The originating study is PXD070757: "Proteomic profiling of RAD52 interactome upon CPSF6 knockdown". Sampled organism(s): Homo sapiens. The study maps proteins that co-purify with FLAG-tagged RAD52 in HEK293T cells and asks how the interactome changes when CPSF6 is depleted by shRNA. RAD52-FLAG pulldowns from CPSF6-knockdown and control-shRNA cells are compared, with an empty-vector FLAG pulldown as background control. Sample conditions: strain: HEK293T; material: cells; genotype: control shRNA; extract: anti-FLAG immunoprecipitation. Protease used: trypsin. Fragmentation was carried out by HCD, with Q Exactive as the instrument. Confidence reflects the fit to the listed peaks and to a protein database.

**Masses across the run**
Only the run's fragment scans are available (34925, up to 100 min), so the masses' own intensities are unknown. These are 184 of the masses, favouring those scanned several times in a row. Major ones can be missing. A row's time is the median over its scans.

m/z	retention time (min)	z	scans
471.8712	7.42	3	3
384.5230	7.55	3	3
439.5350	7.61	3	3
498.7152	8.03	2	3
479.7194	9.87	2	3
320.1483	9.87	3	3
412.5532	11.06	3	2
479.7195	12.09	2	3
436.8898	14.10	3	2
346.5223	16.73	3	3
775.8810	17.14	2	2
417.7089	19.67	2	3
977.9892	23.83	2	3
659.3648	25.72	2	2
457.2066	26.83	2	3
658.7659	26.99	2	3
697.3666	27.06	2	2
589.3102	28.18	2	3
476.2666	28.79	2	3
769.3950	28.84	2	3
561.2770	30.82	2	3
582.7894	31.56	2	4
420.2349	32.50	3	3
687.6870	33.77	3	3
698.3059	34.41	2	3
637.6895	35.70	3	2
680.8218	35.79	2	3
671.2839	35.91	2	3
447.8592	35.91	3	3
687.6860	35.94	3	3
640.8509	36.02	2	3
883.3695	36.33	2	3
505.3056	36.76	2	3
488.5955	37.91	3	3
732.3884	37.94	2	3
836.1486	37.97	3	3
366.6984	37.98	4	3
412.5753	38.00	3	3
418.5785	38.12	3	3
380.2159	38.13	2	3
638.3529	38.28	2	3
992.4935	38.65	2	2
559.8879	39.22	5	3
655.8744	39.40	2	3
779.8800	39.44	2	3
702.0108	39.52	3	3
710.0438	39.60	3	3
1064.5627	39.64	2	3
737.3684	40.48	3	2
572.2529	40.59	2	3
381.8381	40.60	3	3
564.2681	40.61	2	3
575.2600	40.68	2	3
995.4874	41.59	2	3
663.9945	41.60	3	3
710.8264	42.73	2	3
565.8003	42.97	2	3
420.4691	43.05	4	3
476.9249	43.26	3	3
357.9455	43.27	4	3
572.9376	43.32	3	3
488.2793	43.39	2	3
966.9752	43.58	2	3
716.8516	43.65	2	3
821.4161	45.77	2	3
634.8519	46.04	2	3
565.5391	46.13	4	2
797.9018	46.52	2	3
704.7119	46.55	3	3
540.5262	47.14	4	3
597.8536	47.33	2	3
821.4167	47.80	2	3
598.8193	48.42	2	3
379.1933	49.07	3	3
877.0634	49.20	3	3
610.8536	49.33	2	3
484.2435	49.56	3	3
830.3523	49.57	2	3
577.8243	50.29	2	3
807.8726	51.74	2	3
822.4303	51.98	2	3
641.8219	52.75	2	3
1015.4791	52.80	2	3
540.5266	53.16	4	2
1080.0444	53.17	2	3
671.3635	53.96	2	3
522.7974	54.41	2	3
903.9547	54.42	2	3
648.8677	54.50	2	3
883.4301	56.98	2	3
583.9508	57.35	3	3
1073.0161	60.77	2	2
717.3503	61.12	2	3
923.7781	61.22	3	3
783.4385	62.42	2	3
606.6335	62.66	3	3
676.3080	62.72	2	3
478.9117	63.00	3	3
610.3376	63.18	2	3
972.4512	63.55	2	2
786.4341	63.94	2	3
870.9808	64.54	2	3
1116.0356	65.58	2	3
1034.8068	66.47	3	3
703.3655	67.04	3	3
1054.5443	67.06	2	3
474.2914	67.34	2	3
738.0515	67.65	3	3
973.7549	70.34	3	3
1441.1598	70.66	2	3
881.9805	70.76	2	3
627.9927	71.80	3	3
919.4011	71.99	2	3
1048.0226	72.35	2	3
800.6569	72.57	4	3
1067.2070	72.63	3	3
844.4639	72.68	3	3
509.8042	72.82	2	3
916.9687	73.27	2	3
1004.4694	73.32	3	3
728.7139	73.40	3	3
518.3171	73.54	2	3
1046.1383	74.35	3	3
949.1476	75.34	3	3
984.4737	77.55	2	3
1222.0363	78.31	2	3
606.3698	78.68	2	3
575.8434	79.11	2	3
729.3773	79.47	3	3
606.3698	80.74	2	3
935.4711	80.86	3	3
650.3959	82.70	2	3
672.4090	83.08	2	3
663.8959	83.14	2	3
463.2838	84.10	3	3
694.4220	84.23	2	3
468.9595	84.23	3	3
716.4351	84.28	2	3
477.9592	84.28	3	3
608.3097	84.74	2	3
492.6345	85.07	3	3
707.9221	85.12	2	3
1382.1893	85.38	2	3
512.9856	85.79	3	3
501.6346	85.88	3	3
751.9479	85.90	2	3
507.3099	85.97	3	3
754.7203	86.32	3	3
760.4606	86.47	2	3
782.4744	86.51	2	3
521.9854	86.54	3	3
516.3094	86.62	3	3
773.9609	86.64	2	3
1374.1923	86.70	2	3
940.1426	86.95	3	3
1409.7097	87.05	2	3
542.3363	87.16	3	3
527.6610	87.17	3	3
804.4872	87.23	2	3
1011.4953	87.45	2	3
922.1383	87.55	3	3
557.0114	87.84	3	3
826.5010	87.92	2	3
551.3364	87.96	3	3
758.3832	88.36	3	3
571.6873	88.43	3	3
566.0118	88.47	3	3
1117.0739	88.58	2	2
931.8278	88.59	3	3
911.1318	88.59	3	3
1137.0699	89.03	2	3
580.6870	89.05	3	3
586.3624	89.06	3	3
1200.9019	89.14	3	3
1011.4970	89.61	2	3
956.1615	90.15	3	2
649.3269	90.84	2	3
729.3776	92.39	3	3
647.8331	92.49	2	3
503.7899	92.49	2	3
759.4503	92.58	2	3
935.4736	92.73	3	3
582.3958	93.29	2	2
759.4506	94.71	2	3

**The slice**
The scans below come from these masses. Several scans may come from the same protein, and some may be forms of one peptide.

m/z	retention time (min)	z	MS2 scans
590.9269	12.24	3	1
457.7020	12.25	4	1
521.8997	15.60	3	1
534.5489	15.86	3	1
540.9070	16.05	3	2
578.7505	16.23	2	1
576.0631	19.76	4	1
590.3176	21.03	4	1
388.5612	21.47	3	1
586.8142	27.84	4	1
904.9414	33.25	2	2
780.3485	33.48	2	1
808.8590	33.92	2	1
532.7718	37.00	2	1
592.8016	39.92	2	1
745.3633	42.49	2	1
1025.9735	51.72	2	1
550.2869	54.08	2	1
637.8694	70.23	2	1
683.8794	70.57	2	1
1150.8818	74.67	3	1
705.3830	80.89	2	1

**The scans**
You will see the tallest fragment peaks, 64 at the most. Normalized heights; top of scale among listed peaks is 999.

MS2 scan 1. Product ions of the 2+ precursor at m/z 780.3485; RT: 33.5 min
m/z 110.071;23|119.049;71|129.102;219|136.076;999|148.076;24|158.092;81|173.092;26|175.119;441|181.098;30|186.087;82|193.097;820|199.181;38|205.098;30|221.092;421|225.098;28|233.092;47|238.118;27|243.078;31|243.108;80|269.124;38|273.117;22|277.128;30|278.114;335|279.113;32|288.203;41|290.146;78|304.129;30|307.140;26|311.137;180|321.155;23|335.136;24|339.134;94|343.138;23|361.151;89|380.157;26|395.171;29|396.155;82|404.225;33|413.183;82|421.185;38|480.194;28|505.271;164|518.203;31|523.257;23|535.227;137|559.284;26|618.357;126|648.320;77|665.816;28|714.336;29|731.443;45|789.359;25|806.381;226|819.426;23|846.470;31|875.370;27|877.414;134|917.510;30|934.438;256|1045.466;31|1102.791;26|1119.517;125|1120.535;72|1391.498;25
Best candidate: GYGYGQGAGTLNMDR [confident]
Ions assigned:
175.119: y1
290.146: y2
421.185: y3
535.227: y4
648.320: y5
806.381: y7
877.414: y8
934.438: y9
1119.517: y11
221.092: b2
278.114: b3
158.092: y1-NH3
273.117: y2-NH3
518.203: y4-NH3
789.359: y7-NH3
1045.466: y10-NH3
480.194: b5-H2O
193.097: a2
186.087: internal GQ
243.108: internal GQG
136.076: Imm-Y

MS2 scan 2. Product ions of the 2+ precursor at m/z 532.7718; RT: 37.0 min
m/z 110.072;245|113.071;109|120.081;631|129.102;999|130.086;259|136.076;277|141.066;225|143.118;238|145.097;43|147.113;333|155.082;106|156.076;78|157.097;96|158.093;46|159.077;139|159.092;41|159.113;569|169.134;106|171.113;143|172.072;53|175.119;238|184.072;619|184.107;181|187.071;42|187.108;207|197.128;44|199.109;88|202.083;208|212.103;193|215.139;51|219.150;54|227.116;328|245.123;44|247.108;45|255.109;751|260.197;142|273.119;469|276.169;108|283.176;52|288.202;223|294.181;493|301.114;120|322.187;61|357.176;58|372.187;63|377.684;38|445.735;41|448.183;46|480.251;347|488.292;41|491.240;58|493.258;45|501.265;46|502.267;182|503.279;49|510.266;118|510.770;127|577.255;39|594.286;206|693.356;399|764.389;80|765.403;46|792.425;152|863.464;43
Best candidate: [Carbamyl]-GTAVVNGEFK [fairly confident]
Ions assigned:
147.113: y1
294.181: y2
594.286: y5
693.356: y6
792.425: y7
863.464: y8
202.083: b2
273.119: b3
372.187: b4
129.102: y1-H2O
130.086: y1-NH3
276.169: y2-H2O
577.255: y5-NH3
184.072: b2-H2O
255.109: b3-H2O
245.123: a3
143.118: internal AV-CO
159.077: internal GE-CO
171.113: internal AV
172.072: internal NG
187.071: internal GE
301.114: internal NGE
448.183: internal NGEF
120.081: Imm-F

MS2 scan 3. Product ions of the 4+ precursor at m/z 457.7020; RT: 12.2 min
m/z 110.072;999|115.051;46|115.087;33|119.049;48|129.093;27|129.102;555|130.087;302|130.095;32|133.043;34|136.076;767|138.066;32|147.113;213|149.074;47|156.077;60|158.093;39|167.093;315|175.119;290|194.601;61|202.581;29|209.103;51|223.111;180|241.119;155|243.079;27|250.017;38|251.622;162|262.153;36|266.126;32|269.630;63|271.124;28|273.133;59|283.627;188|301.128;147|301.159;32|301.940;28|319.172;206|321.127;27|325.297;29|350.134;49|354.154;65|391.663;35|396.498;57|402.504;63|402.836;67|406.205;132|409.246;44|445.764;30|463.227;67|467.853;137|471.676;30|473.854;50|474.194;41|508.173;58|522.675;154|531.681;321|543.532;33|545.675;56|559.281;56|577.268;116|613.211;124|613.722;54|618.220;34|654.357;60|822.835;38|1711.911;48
Best candidate: HYAH[Carbamidomethyl]TDC[Carbamidomethyl]PGHADYVK [tentative]
Ions assigned:
147.113: y1
409.246: y3
301.128: b2
283.627: b4 2+
391.663: b6 2+
471.676: b7 2+
473.854: b12 3+
129.102: y1-H2O
130.087: y1-NH3
354.154: b3-H2O
273.133: a2
266.126: internal GHA
350.134: internal ADY
110.072: Imm-H
133.043: Imm-C(cam)
136.076: Imm-Y

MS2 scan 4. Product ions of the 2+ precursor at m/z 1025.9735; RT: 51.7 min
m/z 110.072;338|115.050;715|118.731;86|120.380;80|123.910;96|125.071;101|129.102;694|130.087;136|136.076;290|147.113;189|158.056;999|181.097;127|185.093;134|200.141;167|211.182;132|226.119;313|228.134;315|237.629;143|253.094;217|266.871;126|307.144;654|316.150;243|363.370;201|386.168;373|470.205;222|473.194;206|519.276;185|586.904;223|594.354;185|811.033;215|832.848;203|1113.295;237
Best candidate: [Carbamyl]-NLDSTTVAIHDEEIYC[Carbamidomethyl]K [doubtful]
Ions assigned:
147.113: y1
307.144: y2
470.205: y3
158.056: b1
386.168: b3
473.194: b4
129.102: y1-H2O
130.087: y1-NH3
316.150: internal LDS
110.072: Imm-H
136.076: Imm-Y

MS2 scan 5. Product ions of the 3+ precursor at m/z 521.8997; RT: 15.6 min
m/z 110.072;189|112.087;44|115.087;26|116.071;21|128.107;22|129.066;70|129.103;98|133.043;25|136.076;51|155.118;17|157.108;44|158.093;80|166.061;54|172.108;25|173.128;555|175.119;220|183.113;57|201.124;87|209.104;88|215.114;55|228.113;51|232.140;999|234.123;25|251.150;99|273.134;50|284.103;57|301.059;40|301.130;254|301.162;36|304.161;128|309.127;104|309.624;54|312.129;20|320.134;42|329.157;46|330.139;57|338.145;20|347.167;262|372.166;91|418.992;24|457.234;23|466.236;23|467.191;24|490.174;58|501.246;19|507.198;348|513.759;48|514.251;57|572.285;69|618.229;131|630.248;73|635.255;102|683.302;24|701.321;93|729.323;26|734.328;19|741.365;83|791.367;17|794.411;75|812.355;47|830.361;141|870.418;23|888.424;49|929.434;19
Best candidate: TVYHAEEVQC[Carbamidomethyl]DGR [confident]
Ions assigned:
175.119: y1
232.140: y2
347.167: y3
507.198: y4
635.255: y5
734.328: y6
201.124: b2
501.246: b4
572.285: b5
701.321: b6
830.361: b7
929.434: b8
157.108: y1-H2O
158.093: y1-NH3
215.114: y2-NH3
329.157: y3-H2O
330.139: y3-NH3
490.174: y4-NH3
618.229: y5-NH3
309.127: y5-H2O 2+
183.113: b2-H2O
812.355: b7-H2O
173.128: a2
209.104: internal HA
273.134: internal YH-CO
301.130: internal YH
320.134: internal HAE-H2O
338.145: internal HAE
372.166: internal YHA
467.191: internal HAEE
110.072: Imm-H
112.087: Imm-R-NH3
133.043: Imm-C(cam)
136.076: Imm-Y

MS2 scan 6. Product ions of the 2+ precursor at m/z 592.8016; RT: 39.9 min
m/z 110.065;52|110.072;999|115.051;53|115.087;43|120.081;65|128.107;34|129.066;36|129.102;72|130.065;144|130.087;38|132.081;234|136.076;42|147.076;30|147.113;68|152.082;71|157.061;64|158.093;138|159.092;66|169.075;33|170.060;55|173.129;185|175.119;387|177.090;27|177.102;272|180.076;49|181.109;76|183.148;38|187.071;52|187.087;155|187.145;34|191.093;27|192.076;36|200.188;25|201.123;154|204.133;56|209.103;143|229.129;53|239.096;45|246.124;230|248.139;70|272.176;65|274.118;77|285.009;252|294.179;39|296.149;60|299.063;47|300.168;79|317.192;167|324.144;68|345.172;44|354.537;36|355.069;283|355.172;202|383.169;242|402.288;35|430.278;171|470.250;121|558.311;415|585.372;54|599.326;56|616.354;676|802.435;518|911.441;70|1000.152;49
Best candidate: SSAHWWLAAR [confident]
Ions assigned:
175.119: y1
317.192: y3
430.278: y4
616.354: y5
802.435: y6
470.250: y7 2+
383.169: b4
158.093: y1-NH3
229.129: y2-NH3
300.168: y3-NH3
599.326: y5-NH3
157.061: b2-H2O
147.076: a2
355.172: a4
181.109: internal AH-CO
209.103: internal AH
296.149: internal HW-CO
324.144: internal HW
110.072: Imm-H
159.092: Imm-W

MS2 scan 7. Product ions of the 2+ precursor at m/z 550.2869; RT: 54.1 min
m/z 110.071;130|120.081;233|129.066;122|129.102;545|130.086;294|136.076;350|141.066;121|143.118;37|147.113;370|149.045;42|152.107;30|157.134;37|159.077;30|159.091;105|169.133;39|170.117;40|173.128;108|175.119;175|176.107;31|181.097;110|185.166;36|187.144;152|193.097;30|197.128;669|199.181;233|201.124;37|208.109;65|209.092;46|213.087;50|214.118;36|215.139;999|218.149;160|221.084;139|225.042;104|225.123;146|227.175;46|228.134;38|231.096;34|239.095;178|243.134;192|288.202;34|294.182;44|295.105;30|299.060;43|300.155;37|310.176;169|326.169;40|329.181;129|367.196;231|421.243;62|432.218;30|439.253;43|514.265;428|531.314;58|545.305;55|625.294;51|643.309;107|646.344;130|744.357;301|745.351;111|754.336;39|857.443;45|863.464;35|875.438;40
Best candidate: ELLTEFGYK [confident]
Ions assigned:
147.113: y1
310.176: y2
367.196: y3
514.265: y4
643.309: y5
744.357: y6
857.443: y7
243.134: b2
129.102: y1-H2O
130.086: y1-NH3
625.294: y5-H2O
225.123: b2-H2O
439.253: b4-H2O
215.139: a2
199.181: internal LL-CO
213.087: internal TE-H2O
227.175: internal LL
231.096: internal TE
120.081: Imm-F
136.076: Imm-Y

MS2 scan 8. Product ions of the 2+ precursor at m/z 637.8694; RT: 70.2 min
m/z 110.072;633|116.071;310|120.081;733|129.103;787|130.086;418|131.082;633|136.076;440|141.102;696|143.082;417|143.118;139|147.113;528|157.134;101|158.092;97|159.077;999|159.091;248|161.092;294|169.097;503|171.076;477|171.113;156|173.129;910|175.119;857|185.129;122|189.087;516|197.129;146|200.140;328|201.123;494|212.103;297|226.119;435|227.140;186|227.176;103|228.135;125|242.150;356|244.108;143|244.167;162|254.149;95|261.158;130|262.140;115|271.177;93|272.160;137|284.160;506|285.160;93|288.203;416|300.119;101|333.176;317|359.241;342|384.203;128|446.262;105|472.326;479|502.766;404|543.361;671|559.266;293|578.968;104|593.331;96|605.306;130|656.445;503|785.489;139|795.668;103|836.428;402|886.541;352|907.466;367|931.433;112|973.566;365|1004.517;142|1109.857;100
Best candidate: STISTELALALR [confident]
Ions assigned:
175.119: y1
288.203: y2
359.241: y3
472.326: y4
543.361: y5
656.445: y6
785.489: y7
886.541: y8
973.566: y9
189.087: b2
158.092: y1-NH3
271.177: y2-NH3
171.076: b2-H2O
284.160: b3-H2O
161.092: a2

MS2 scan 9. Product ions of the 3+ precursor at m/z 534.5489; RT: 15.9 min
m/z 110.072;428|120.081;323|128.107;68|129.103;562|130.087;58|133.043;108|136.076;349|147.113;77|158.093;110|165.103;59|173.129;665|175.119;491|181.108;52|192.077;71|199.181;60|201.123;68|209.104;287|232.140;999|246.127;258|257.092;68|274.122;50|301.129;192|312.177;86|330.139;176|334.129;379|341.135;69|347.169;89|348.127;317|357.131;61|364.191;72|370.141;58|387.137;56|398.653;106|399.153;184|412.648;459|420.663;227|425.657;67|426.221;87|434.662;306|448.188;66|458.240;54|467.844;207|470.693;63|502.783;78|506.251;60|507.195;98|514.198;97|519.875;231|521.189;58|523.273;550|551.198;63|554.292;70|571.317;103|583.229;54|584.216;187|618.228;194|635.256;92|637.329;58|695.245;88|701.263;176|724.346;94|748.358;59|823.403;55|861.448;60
Compared with scan 5, the neutral mass is about 37.95 Da heavier. Shared peaks include scan 5's b2, y1, y2, y3, y4 and y5.
Best candidate: TVYHAEEVQC[Carbamidomethyl]DGR with a calcium ion in place of two protons (+37.947 Da); the site is not settled [fairly confident]
Ions assigned:
175.119: y1
232.140: y2
347.169: y3
507.195: y4
635.256: y5
551.198: y9 2+
701.263: y11 2+
467.844: y11 3+
201.123: b2
364.191: b3
370.141: b6 2+
434.662: b7 2+
158.093: y1-NH3
330.139: y3-NH3
618.228: y5-NH3
425.657: b7-H2O 2+
173.129: a2
181.108: internal HA-CO
209.104: internal HA
301.129: internal YH
110.072: Imm-H
133.043: Imm-C(cam)
136.076: Imm-Y

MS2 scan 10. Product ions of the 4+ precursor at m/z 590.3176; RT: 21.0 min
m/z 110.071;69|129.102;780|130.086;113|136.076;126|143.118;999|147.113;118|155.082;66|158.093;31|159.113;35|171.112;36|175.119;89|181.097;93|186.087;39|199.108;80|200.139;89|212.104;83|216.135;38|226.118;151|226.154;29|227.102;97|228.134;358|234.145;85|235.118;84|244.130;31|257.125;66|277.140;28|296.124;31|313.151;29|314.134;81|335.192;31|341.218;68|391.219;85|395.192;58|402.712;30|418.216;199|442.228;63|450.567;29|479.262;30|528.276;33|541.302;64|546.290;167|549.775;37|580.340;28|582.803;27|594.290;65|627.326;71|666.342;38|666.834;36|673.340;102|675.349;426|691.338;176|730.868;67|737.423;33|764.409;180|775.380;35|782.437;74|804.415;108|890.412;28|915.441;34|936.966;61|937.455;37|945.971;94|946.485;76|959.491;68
Best candidate: [Carbamidomethyl]-LGIKPESVQPHRPTTNPNTSK [fairly confident]
Ions assigned:
147.113: y1
234.145: y2
335.192: y3
546.290: y5
959.491: y9
418.216: y11 3+
675.349: y12 2+
450.567: y12 3+
673.340: y18 3+
171.112: b1
228.134: b2
341.218: b3
782.437: b7
129.102: y1-H2O
130.086: y1-NH3
216.135: y2-H2O
528.276: y5-H2O
549.775: y10-NH3 2+
666.342: y12-H2O 2+
666.834: y12-NH3 2+
730.868: y13-NH3 2+
936.966: y17-NH3 2+
226.154: b4-H2O 2+
143.118: a1
200.139: a2
181.097: internal PT-H2O
199.108: internal PT
212.104: internal NP
226.118: internal QP
227.102: internal PE
235.118: internal PH
296.124: internal PES-H2O
313.151: internal TNP
314.134: internal PES
391.219: internal PHR
442.228: internal KPES
110.071: Imm-H

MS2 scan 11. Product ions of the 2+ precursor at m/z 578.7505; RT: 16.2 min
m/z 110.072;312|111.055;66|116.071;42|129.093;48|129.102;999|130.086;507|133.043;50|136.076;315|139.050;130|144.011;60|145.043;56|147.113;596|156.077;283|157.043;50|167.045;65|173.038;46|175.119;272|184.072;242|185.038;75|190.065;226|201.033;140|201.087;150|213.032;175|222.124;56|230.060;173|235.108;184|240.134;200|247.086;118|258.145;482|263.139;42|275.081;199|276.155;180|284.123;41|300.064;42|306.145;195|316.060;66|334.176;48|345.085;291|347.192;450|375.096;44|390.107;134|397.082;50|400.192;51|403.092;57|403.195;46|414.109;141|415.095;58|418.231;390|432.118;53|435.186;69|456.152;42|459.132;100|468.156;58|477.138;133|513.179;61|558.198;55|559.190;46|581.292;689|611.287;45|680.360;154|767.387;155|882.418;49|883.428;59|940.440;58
Best candidate: [Carbamidomethyl]-C[Carbamidomethyl]GDSVYAAEK [leaning]
Ions assigned:
147.113: y1
276.155: y2
347.192: y3
418.231: y4
581.292: y5
680.360: y6
767.387: y7
882.418: y8
275.081: b2
390.107: b3
477.138: b4
129.102: y1-H2O
130.086: y1-NH3
258.145: y2-H2O
459.132: b4-H2O
558.198: b5-H2O
190.065: a1
247.086: a2
201.087: internal AE
235.108: internal YA
263.139: internal VY
306.145: internal YAA
334.176: internal VYA
435.186: internal YAAE
133.043: Imm-C(cam)
136.076: Imm-Y

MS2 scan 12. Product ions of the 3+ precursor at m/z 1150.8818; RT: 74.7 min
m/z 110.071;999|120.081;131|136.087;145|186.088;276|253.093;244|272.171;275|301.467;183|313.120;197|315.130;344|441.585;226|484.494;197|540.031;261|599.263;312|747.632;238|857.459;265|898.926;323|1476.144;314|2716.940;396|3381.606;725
Best candidate: ANEFHDVNC[Carbamidomethyl]EVVAVSVDSHFSHLAWINTPR [tentative]
Ions assigned:
272.171: y2
857.459: y7
186.088: b2
315.130: b3
599.263: b5
253.093: internal HD
110.071: Imm-H
120.081: Imm-F

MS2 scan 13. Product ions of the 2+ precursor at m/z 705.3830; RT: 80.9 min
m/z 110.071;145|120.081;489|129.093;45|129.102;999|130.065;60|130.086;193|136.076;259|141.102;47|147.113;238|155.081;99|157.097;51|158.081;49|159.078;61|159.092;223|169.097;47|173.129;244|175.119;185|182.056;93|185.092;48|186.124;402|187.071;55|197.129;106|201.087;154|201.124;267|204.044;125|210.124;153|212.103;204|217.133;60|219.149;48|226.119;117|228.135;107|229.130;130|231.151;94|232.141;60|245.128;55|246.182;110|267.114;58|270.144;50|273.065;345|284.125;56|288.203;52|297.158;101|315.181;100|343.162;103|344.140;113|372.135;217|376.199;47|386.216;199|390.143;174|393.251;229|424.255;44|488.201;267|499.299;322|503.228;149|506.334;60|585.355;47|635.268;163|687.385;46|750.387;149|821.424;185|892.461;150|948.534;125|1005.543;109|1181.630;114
Best candidate: [Carbamyl]-GKFDVQWIFVK [leaning]; or GK[Carbamyl]FDVQWIFVK [doubtful]
The peaks do not settle the modification site.
Ions assigned (first sequence):
147.113: y1
246.182: y2
393.251: y3
506.334: y4
1181.630: y9
229.130: b2
376.199: b3
129.102: y1-H2O
130.086: y1-NH3
212.103: b2-NH3
343.162: internal DVQ
120.081: Imm-F
159.092: Imm-W

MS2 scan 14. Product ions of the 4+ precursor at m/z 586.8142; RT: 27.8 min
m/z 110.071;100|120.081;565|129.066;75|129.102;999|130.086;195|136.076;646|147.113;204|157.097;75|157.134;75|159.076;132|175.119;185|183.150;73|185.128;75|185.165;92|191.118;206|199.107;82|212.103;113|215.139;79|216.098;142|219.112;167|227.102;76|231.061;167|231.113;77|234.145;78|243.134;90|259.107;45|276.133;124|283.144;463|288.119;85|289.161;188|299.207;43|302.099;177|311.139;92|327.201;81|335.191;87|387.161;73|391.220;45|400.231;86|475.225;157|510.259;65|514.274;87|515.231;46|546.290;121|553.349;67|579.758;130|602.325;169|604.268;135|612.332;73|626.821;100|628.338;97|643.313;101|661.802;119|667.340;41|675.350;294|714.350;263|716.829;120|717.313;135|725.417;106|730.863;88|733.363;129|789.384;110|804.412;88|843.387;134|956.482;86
Best candidate: [Carbamyl]-LGIKPESVQPHRPTTNPNTSK [tentative]
Ions assigned:
147.113: y1
234.145: y2
335.191: y3
546.290: y5
626.821: y11 2+
675.350: y12 2+
157.097: b1
327.201: b3
130.086: y1-NH3
730.863: y13-NH3 2+
129.102: a1
299.207: a3
391.220: internal PHR
110.071: Imm-H

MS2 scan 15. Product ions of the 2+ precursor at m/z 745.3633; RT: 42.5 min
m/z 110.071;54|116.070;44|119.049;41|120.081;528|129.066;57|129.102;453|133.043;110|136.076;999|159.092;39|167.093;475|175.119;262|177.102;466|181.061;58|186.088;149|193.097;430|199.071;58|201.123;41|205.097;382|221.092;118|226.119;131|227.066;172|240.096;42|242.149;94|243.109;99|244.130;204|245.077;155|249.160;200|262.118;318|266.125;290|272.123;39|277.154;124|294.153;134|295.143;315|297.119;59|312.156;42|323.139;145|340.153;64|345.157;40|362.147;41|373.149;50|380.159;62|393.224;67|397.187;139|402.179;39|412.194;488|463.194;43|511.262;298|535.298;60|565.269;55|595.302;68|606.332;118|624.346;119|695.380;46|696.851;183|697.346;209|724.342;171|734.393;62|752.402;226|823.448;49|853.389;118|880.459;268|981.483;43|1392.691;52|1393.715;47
Best candidate: GFGYGQGAGALVH[Carbamidomethyl]AQ [leaning]
Ions assigned:
412.194: y3
511.262: y4
624.346: y5
695.380: y6
752.402: y7
823.448: y8
880.459: y9
205.097: b2
262.118: b3
129.066: y1-H2O
177.102: a2
186.088: internal GQ
193.097: internal GY-CO
221.092: internal GY
242.149: internal GAL
243.109: internal GQG
266.125: internal H[Carbamidomethyl]A
110.071: Imm-H
120.081: Imm-F
136.076: Imm-Y

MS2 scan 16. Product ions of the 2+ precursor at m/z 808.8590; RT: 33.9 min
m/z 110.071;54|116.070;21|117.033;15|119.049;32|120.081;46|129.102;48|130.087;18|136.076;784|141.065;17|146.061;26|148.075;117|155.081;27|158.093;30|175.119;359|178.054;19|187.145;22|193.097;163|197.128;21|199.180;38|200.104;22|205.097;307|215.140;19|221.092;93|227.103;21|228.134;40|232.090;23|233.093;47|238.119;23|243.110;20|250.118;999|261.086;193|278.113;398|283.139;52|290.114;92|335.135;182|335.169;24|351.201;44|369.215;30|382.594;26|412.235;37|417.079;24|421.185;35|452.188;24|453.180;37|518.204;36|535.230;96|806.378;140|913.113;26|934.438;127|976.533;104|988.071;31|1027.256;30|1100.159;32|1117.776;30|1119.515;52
Best candidate: not identified

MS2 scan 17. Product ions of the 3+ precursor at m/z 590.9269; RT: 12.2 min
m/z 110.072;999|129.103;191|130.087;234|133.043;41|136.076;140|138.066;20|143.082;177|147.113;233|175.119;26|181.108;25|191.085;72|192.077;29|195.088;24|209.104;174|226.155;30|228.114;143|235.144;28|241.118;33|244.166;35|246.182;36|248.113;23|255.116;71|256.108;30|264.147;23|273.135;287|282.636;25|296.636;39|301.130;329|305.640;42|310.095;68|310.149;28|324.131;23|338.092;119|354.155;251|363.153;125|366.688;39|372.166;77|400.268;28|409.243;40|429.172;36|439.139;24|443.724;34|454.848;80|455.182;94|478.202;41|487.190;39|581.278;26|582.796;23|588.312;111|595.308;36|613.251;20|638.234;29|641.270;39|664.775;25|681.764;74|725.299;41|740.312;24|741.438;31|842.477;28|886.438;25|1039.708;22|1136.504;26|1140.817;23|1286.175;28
Best candidate: HYAHTDC[Carbamidomethyl]PGHADYVK [confident]
Ions assigned:
147.113: y1
246.182: y2
409.243: y3
595.308: y5
366.688: y6 2+
886.438: y8
443.724: y8 2+
301.130: b2
372.166: b3
255.116: b4 2+
305.640: b5 2+
725.299: b6
363.153: b6 2+
681.764: b12 2+
129.103: y1-H2O
130.087: y1-NH3
354.155: b3-H2O
296.636: b5-H2O 2+
273.135: a2
181.108: internal AH-CO
195.088: internal GH
209.104: internal AH
310.149: internal AHT
324.131: internal HAD
478.202: internal PGHAD
487.190: internal HADY
641.270: internal PGHADY
110.072: Imm-H
133.043: Imm-C(cam)
136.076: Imm-Y

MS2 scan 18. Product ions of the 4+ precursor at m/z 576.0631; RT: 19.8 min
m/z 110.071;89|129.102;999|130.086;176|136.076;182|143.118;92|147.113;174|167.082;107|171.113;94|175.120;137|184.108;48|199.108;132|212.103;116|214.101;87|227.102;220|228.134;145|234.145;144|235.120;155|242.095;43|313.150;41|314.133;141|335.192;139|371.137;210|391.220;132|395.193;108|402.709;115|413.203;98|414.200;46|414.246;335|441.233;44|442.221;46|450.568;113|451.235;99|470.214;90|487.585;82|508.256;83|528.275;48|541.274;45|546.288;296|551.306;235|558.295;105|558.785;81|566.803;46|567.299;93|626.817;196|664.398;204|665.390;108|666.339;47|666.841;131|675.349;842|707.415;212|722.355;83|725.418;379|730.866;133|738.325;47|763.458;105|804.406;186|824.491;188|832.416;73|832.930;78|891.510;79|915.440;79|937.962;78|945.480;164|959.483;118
Against scan 10, this peptide measures about 57.02 Da lighter. Recurring here: scan 10's y1, y2, y3, y5, y9, y12 2+ and y12 3+. Shifted by that mass: scan 10's b2 to 171.113, b7 to 725.418.
Best candidate: LGIKPESVQPHRPTTNPNTSK [confident]
Ions assigned:
147.113: y1
234.145: y2
335.192: y3
546.288: y5
959.483: y9
558.295: y10 2+
626.817: y11 2+
675.349: y12 2+
450.568: y12 3+
945.480: y17 2+
171.113: b2
725.418: b7
824.491: b8
129.102: y1-H2O
130.086: y1-NH3
528.275: y5-H2O
666.339: y12-H2O 2+
666.841: y12-NH3 2+
730.866: y13-NH3 2+
707.415: b7-H2O
143.118: a2
184.108: internal NP-CO
199.108: internal PT
212.103: internal NP
227.102: internal PE
228.134: internal VQ
235.120: internal PH
313.150: internal TNP
314.133: internal PES
391.220: internal PHR
413.203: internal PESV
414.200: internal PTTN
110.071: Imm-H

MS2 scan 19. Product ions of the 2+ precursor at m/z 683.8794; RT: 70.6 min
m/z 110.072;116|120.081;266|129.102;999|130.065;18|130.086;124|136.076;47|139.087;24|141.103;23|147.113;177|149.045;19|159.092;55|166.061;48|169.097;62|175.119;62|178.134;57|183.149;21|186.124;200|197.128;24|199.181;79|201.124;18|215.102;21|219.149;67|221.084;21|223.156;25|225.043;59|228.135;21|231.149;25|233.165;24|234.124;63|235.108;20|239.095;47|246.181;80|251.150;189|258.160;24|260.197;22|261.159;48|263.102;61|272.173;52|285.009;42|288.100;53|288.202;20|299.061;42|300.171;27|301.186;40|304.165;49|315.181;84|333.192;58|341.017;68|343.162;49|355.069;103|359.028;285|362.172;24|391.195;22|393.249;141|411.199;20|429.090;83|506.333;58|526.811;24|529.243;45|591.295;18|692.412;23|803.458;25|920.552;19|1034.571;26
Best candidate: GKFDVQWIFVK [confident]
Ions assigned:
147.113: y1
246.181: y2
393.249: y3
506.333: y4
692.412: y5
1034.571: y8
186.124: b2
333.192: b3
129.102: y1-H2O
130.086: y1-NH3
169.097: b2-NH3
315.181: b3-H2O
343.162: internal DVQ
362.172: internal FDV
391.195: internal KFD
529.243: internal DVQW
120.081: Imm-F
159.092: Imm-W

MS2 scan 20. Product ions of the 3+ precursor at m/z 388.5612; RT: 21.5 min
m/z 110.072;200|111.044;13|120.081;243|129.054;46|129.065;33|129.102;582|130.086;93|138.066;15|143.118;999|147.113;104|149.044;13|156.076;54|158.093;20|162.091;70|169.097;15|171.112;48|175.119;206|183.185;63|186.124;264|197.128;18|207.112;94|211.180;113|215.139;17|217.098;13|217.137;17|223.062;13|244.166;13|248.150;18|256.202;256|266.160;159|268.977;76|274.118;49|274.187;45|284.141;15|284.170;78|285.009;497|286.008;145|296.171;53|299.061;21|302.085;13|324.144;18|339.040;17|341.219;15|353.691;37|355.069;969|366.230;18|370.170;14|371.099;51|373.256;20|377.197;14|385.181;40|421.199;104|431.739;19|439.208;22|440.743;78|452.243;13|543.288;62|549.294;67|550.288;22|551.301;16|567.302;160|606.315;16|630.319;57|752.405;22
Best candidate: [Carbamidomethyl]-IIGAGKPWHK [leaning]
Ions assigned:
147.113: y1
284.170: y2
567.302: y4
440.743: y8 2+
171.112: b1
341.219: b3
129.102: y1-H2O
130.086: y1-NH3
266.160: y2-H2O
549.294: y4-H2O
143.118: a1
256.202: a2
421.199: internal PWH
110.072: Imm-H

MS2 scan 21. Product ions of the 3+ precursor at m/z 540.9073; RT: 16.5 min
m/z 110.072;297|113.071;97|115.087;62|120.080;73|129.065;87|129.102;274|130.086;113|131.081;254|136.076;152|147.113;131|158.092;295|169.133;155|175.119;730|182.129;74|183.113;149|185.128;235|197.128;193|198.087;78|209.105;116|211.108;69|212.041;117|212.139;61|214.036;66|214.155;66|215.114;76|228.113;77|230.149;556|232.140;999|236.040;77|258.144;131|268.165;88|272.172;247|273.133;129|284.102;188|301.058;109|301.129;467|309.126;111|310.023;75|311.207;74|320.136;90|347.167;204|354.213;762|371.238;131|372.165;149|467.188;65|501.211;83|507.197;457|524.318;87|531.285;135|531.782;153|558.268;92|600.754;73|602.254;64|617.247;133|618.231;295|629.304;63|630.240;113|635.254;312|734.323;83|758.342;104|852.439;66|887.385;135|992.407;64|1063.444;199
Relative to scan 5, this peptide measures about 57.02 Da heavier. Recurring here: that scan's y1, y2, y3, y4, y5 and y6. Moved by the same mass: that scan's b2 to 258.144, b4 to 558.268, b5 to 629.304, b6 to 758.342, b7 to 887.385.
Best candidate: [Carbamidomethyl]-TVYHAEEVQC[Carbamidomethyl]DGR [leaning]
Ions assigned:
175.119: y1
232.140: y2
347.167: y3
507.197: y4
635.254: y5
734.323: y6
992.407: y8
1063.444: y9
600.754: y10 2+
258.144: b2
558.268: b4
629.304: b5
758.342: b6
887.385: b7
158.092: y1-NH3
215.114: y2-NH3
617.247: y5-H2O
618.231: y5-NH3
309.126: y5-H2O 2+
131.081: a1
230.149: a2
209.105: internal HA
273.133: internal YH-CO
301.129: internal YH
372.165: internal YHA
467.188: internal HAEE
501.211: internal YHAE
110.072: Imm-H
136.076: Imm-Y

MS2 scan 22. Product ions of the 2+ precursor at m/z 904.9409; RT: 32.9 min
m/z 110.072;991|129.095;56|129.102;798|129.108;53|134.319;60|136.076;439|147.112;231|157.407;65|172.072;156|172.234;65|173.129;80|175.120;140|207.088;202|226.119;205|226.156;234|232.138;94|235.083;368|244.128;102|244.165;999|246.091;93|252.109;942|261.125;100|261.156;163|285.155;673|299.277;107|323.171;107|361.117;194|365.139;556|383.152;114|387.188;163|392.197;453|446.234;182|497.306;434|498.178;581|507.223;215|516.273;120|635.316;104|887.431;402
Best candidate: HNMDIGTWDNKGPVPK [fairly confident]
Ions assigned:
147.112: y1
244.165: y2
497.306: y5
252.109: b2
383.152: b3
498.178: b4
129.102: y1-H2O
226.156: y2-H2O
235.083: b2-NH3
365.139: b3-H2O
246.091: internal NM
361.117: internal NMD
387.188: internal DIGT
110.072: Imm-H

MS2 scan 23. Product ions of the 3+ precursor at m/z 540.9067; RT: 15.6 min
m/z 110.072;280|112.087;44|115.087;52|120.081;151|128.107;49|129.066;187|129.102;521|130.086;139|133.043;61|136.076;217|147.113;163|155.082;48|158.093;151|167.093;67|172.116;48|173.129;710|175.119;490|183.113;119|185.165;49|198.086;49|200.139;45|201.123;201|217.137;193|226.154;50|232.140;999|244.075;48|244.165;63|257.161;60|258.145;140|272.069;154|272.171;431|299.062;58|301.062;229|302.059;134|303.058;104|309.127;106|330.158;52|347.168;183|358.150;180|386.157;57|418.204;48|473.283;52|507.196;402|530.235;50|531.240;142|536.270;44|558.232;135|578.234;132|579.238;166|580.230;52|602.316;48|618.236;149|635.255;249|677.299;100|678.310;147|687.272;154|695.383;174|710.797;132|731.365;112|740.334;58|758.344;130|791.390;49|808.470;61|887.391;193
Against scan 5, this peptide measures about 57.02 Da heavier. Recurring here: scan 5's b2, y1, y2, y3, y4 and y5. Shifted by that mass: that scan's b6 to 758.344, b7 to 887.391.
Best candidate: TVYH[Carbamidomethyl]AEEVQC[Carbamidomethyl]DGR [tentative]; or TVYHAE[Carbamidomethyl]EVQC[Carbamidomethyl]DGR [doubtful]
The peaks do not settle the modification site.
Ions assigned (first sequence):
175.119: y1
232.140: y2
347.168: y3
507.196: y4
635.255: y5
710.797: y11 2+
201.123: b2
758.344: b6
887.391: b7
158.093: y1-NH3
618.236: y5-NH3
309.127: y5-H2O 2+
183.113: b2-H2O
740.334: b6-H2O
173.129: a2
330.158: internal YH[Carbamidomethyl]-CO
358.150: internal YH[Carbamidomethyl]
558.232: internal YH[Carbamidomethyl]AE
110.072: Imm-H
112.087: Imm-R-NH3
133.043: Imm-C(cam)
136.076: Imm-Y

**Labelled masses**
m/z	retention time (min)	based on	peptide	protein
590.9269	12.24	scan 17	HYAHTDC[Carbamidomethyl]PGHADYVK	TUFM
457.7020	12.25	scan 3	HYAH[Carbamidomethyl]TDC[Carbamidomethyl]PGHADYVK (only a guess)	TUFM, if the peptide is right
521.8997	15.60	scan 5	TVYHAEEVQC[Carbamidomethyl]DGR	CSRP2
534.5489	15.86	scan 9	TVYHAEEVQC[Carbamidomethyl]DGR plus a calcium ion in place of two protons (+37.947 Da), site not determined	CSRP2
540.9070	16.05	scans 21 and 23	[Carbamidomethyl]-TVYHAEEVQC[Carbamidomethyl]DGR (uncertain)	CSRP2, if the peptide is right
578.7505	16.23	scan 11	[Carbamidomethyl]-C[Carbamidomethyl]GDSVYAAEK (uncertain)	CSRP2, if the peptide is right
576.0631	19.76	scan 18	LGIKPESVQPHRPTTNPNTSK	CSRP2
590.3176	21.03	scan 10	[Carbamidomethyl]-LGIKPESVQPHRPTTNPNTSK	CSRP2
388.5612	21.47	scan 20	[Carbamidomethyl]-IIGAGKPWHK (uncertain)	CSRP2, if the peptide is right
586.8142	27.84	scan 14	[Carbamyl]-LGIKPESVQPHRPTTNPNTSK (only a guess)	CSRP2, if the peptide is right
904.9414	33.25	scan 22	HNMDIGTWDNKGPVPK	YTHDF1
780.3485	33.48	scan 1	GYGYGQGAGTLNMDR	CSRP2
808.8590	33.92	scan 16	no label	-
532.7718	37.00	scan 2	[Carbamyl]-GTAVVNGEFK	PRDX3
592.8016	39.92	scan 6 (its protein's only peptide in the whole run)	SSAHWWLAAR	NCKIPSD (rests on one peptide)
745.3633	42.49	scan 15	GFGYGQGAGALVH[Carbamidomethyl]AQ (uncertain)	CSRP2, if the peptide is right
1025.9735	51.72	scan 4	[Carbamyl]-NLDSTTVAIHDEEIYC[Carbamidomethyl]K (only a guess)	CSRP2, if the peptide is right
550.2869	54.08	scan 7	ELLTEFGYK	TUFM
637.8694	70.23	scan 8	STISTELALALR	NUBP2
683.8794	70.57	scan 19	GKFDVQWIFVK	YTHDF1
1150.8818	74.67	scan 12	ANEFHDVNC[Carbamidomethyl]EVVAVSVDSHFSHLAWINTPR (uncertain)	PRDX3, if the peptide is right
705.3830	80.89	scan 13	[Carbamyl]-GKFDVQWIFVK (uncertain)	YTHDF1, if the peptide is right

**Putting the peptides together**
- Scans 1, 5, 9, 10 and 18: 3 peptides of Cysteine and glycine-rich protein 2 (CSRP2, Q16527). These scans cover residues 16-28, 70-84 and 88-108 of its 193 residues. Scans 4, 11, 14, 15, 20, 21 and 23 may belong here too.
- Scans 7 and 17: 2 peptides of Elongation factor Tu, mitochondrial (TUFM, P49411). These scans cover residues 124-138 and 204-212 of its 455 residues. Scan 3 may belong here too.
- Scans 19 and 22: 2 peptides of YTH domain-containing family protein 1 (YTHDF1, Q9BYJ9). These scans cover residues 267-282 and 472-482 of its 559 residues. Scan 13 may belong here too.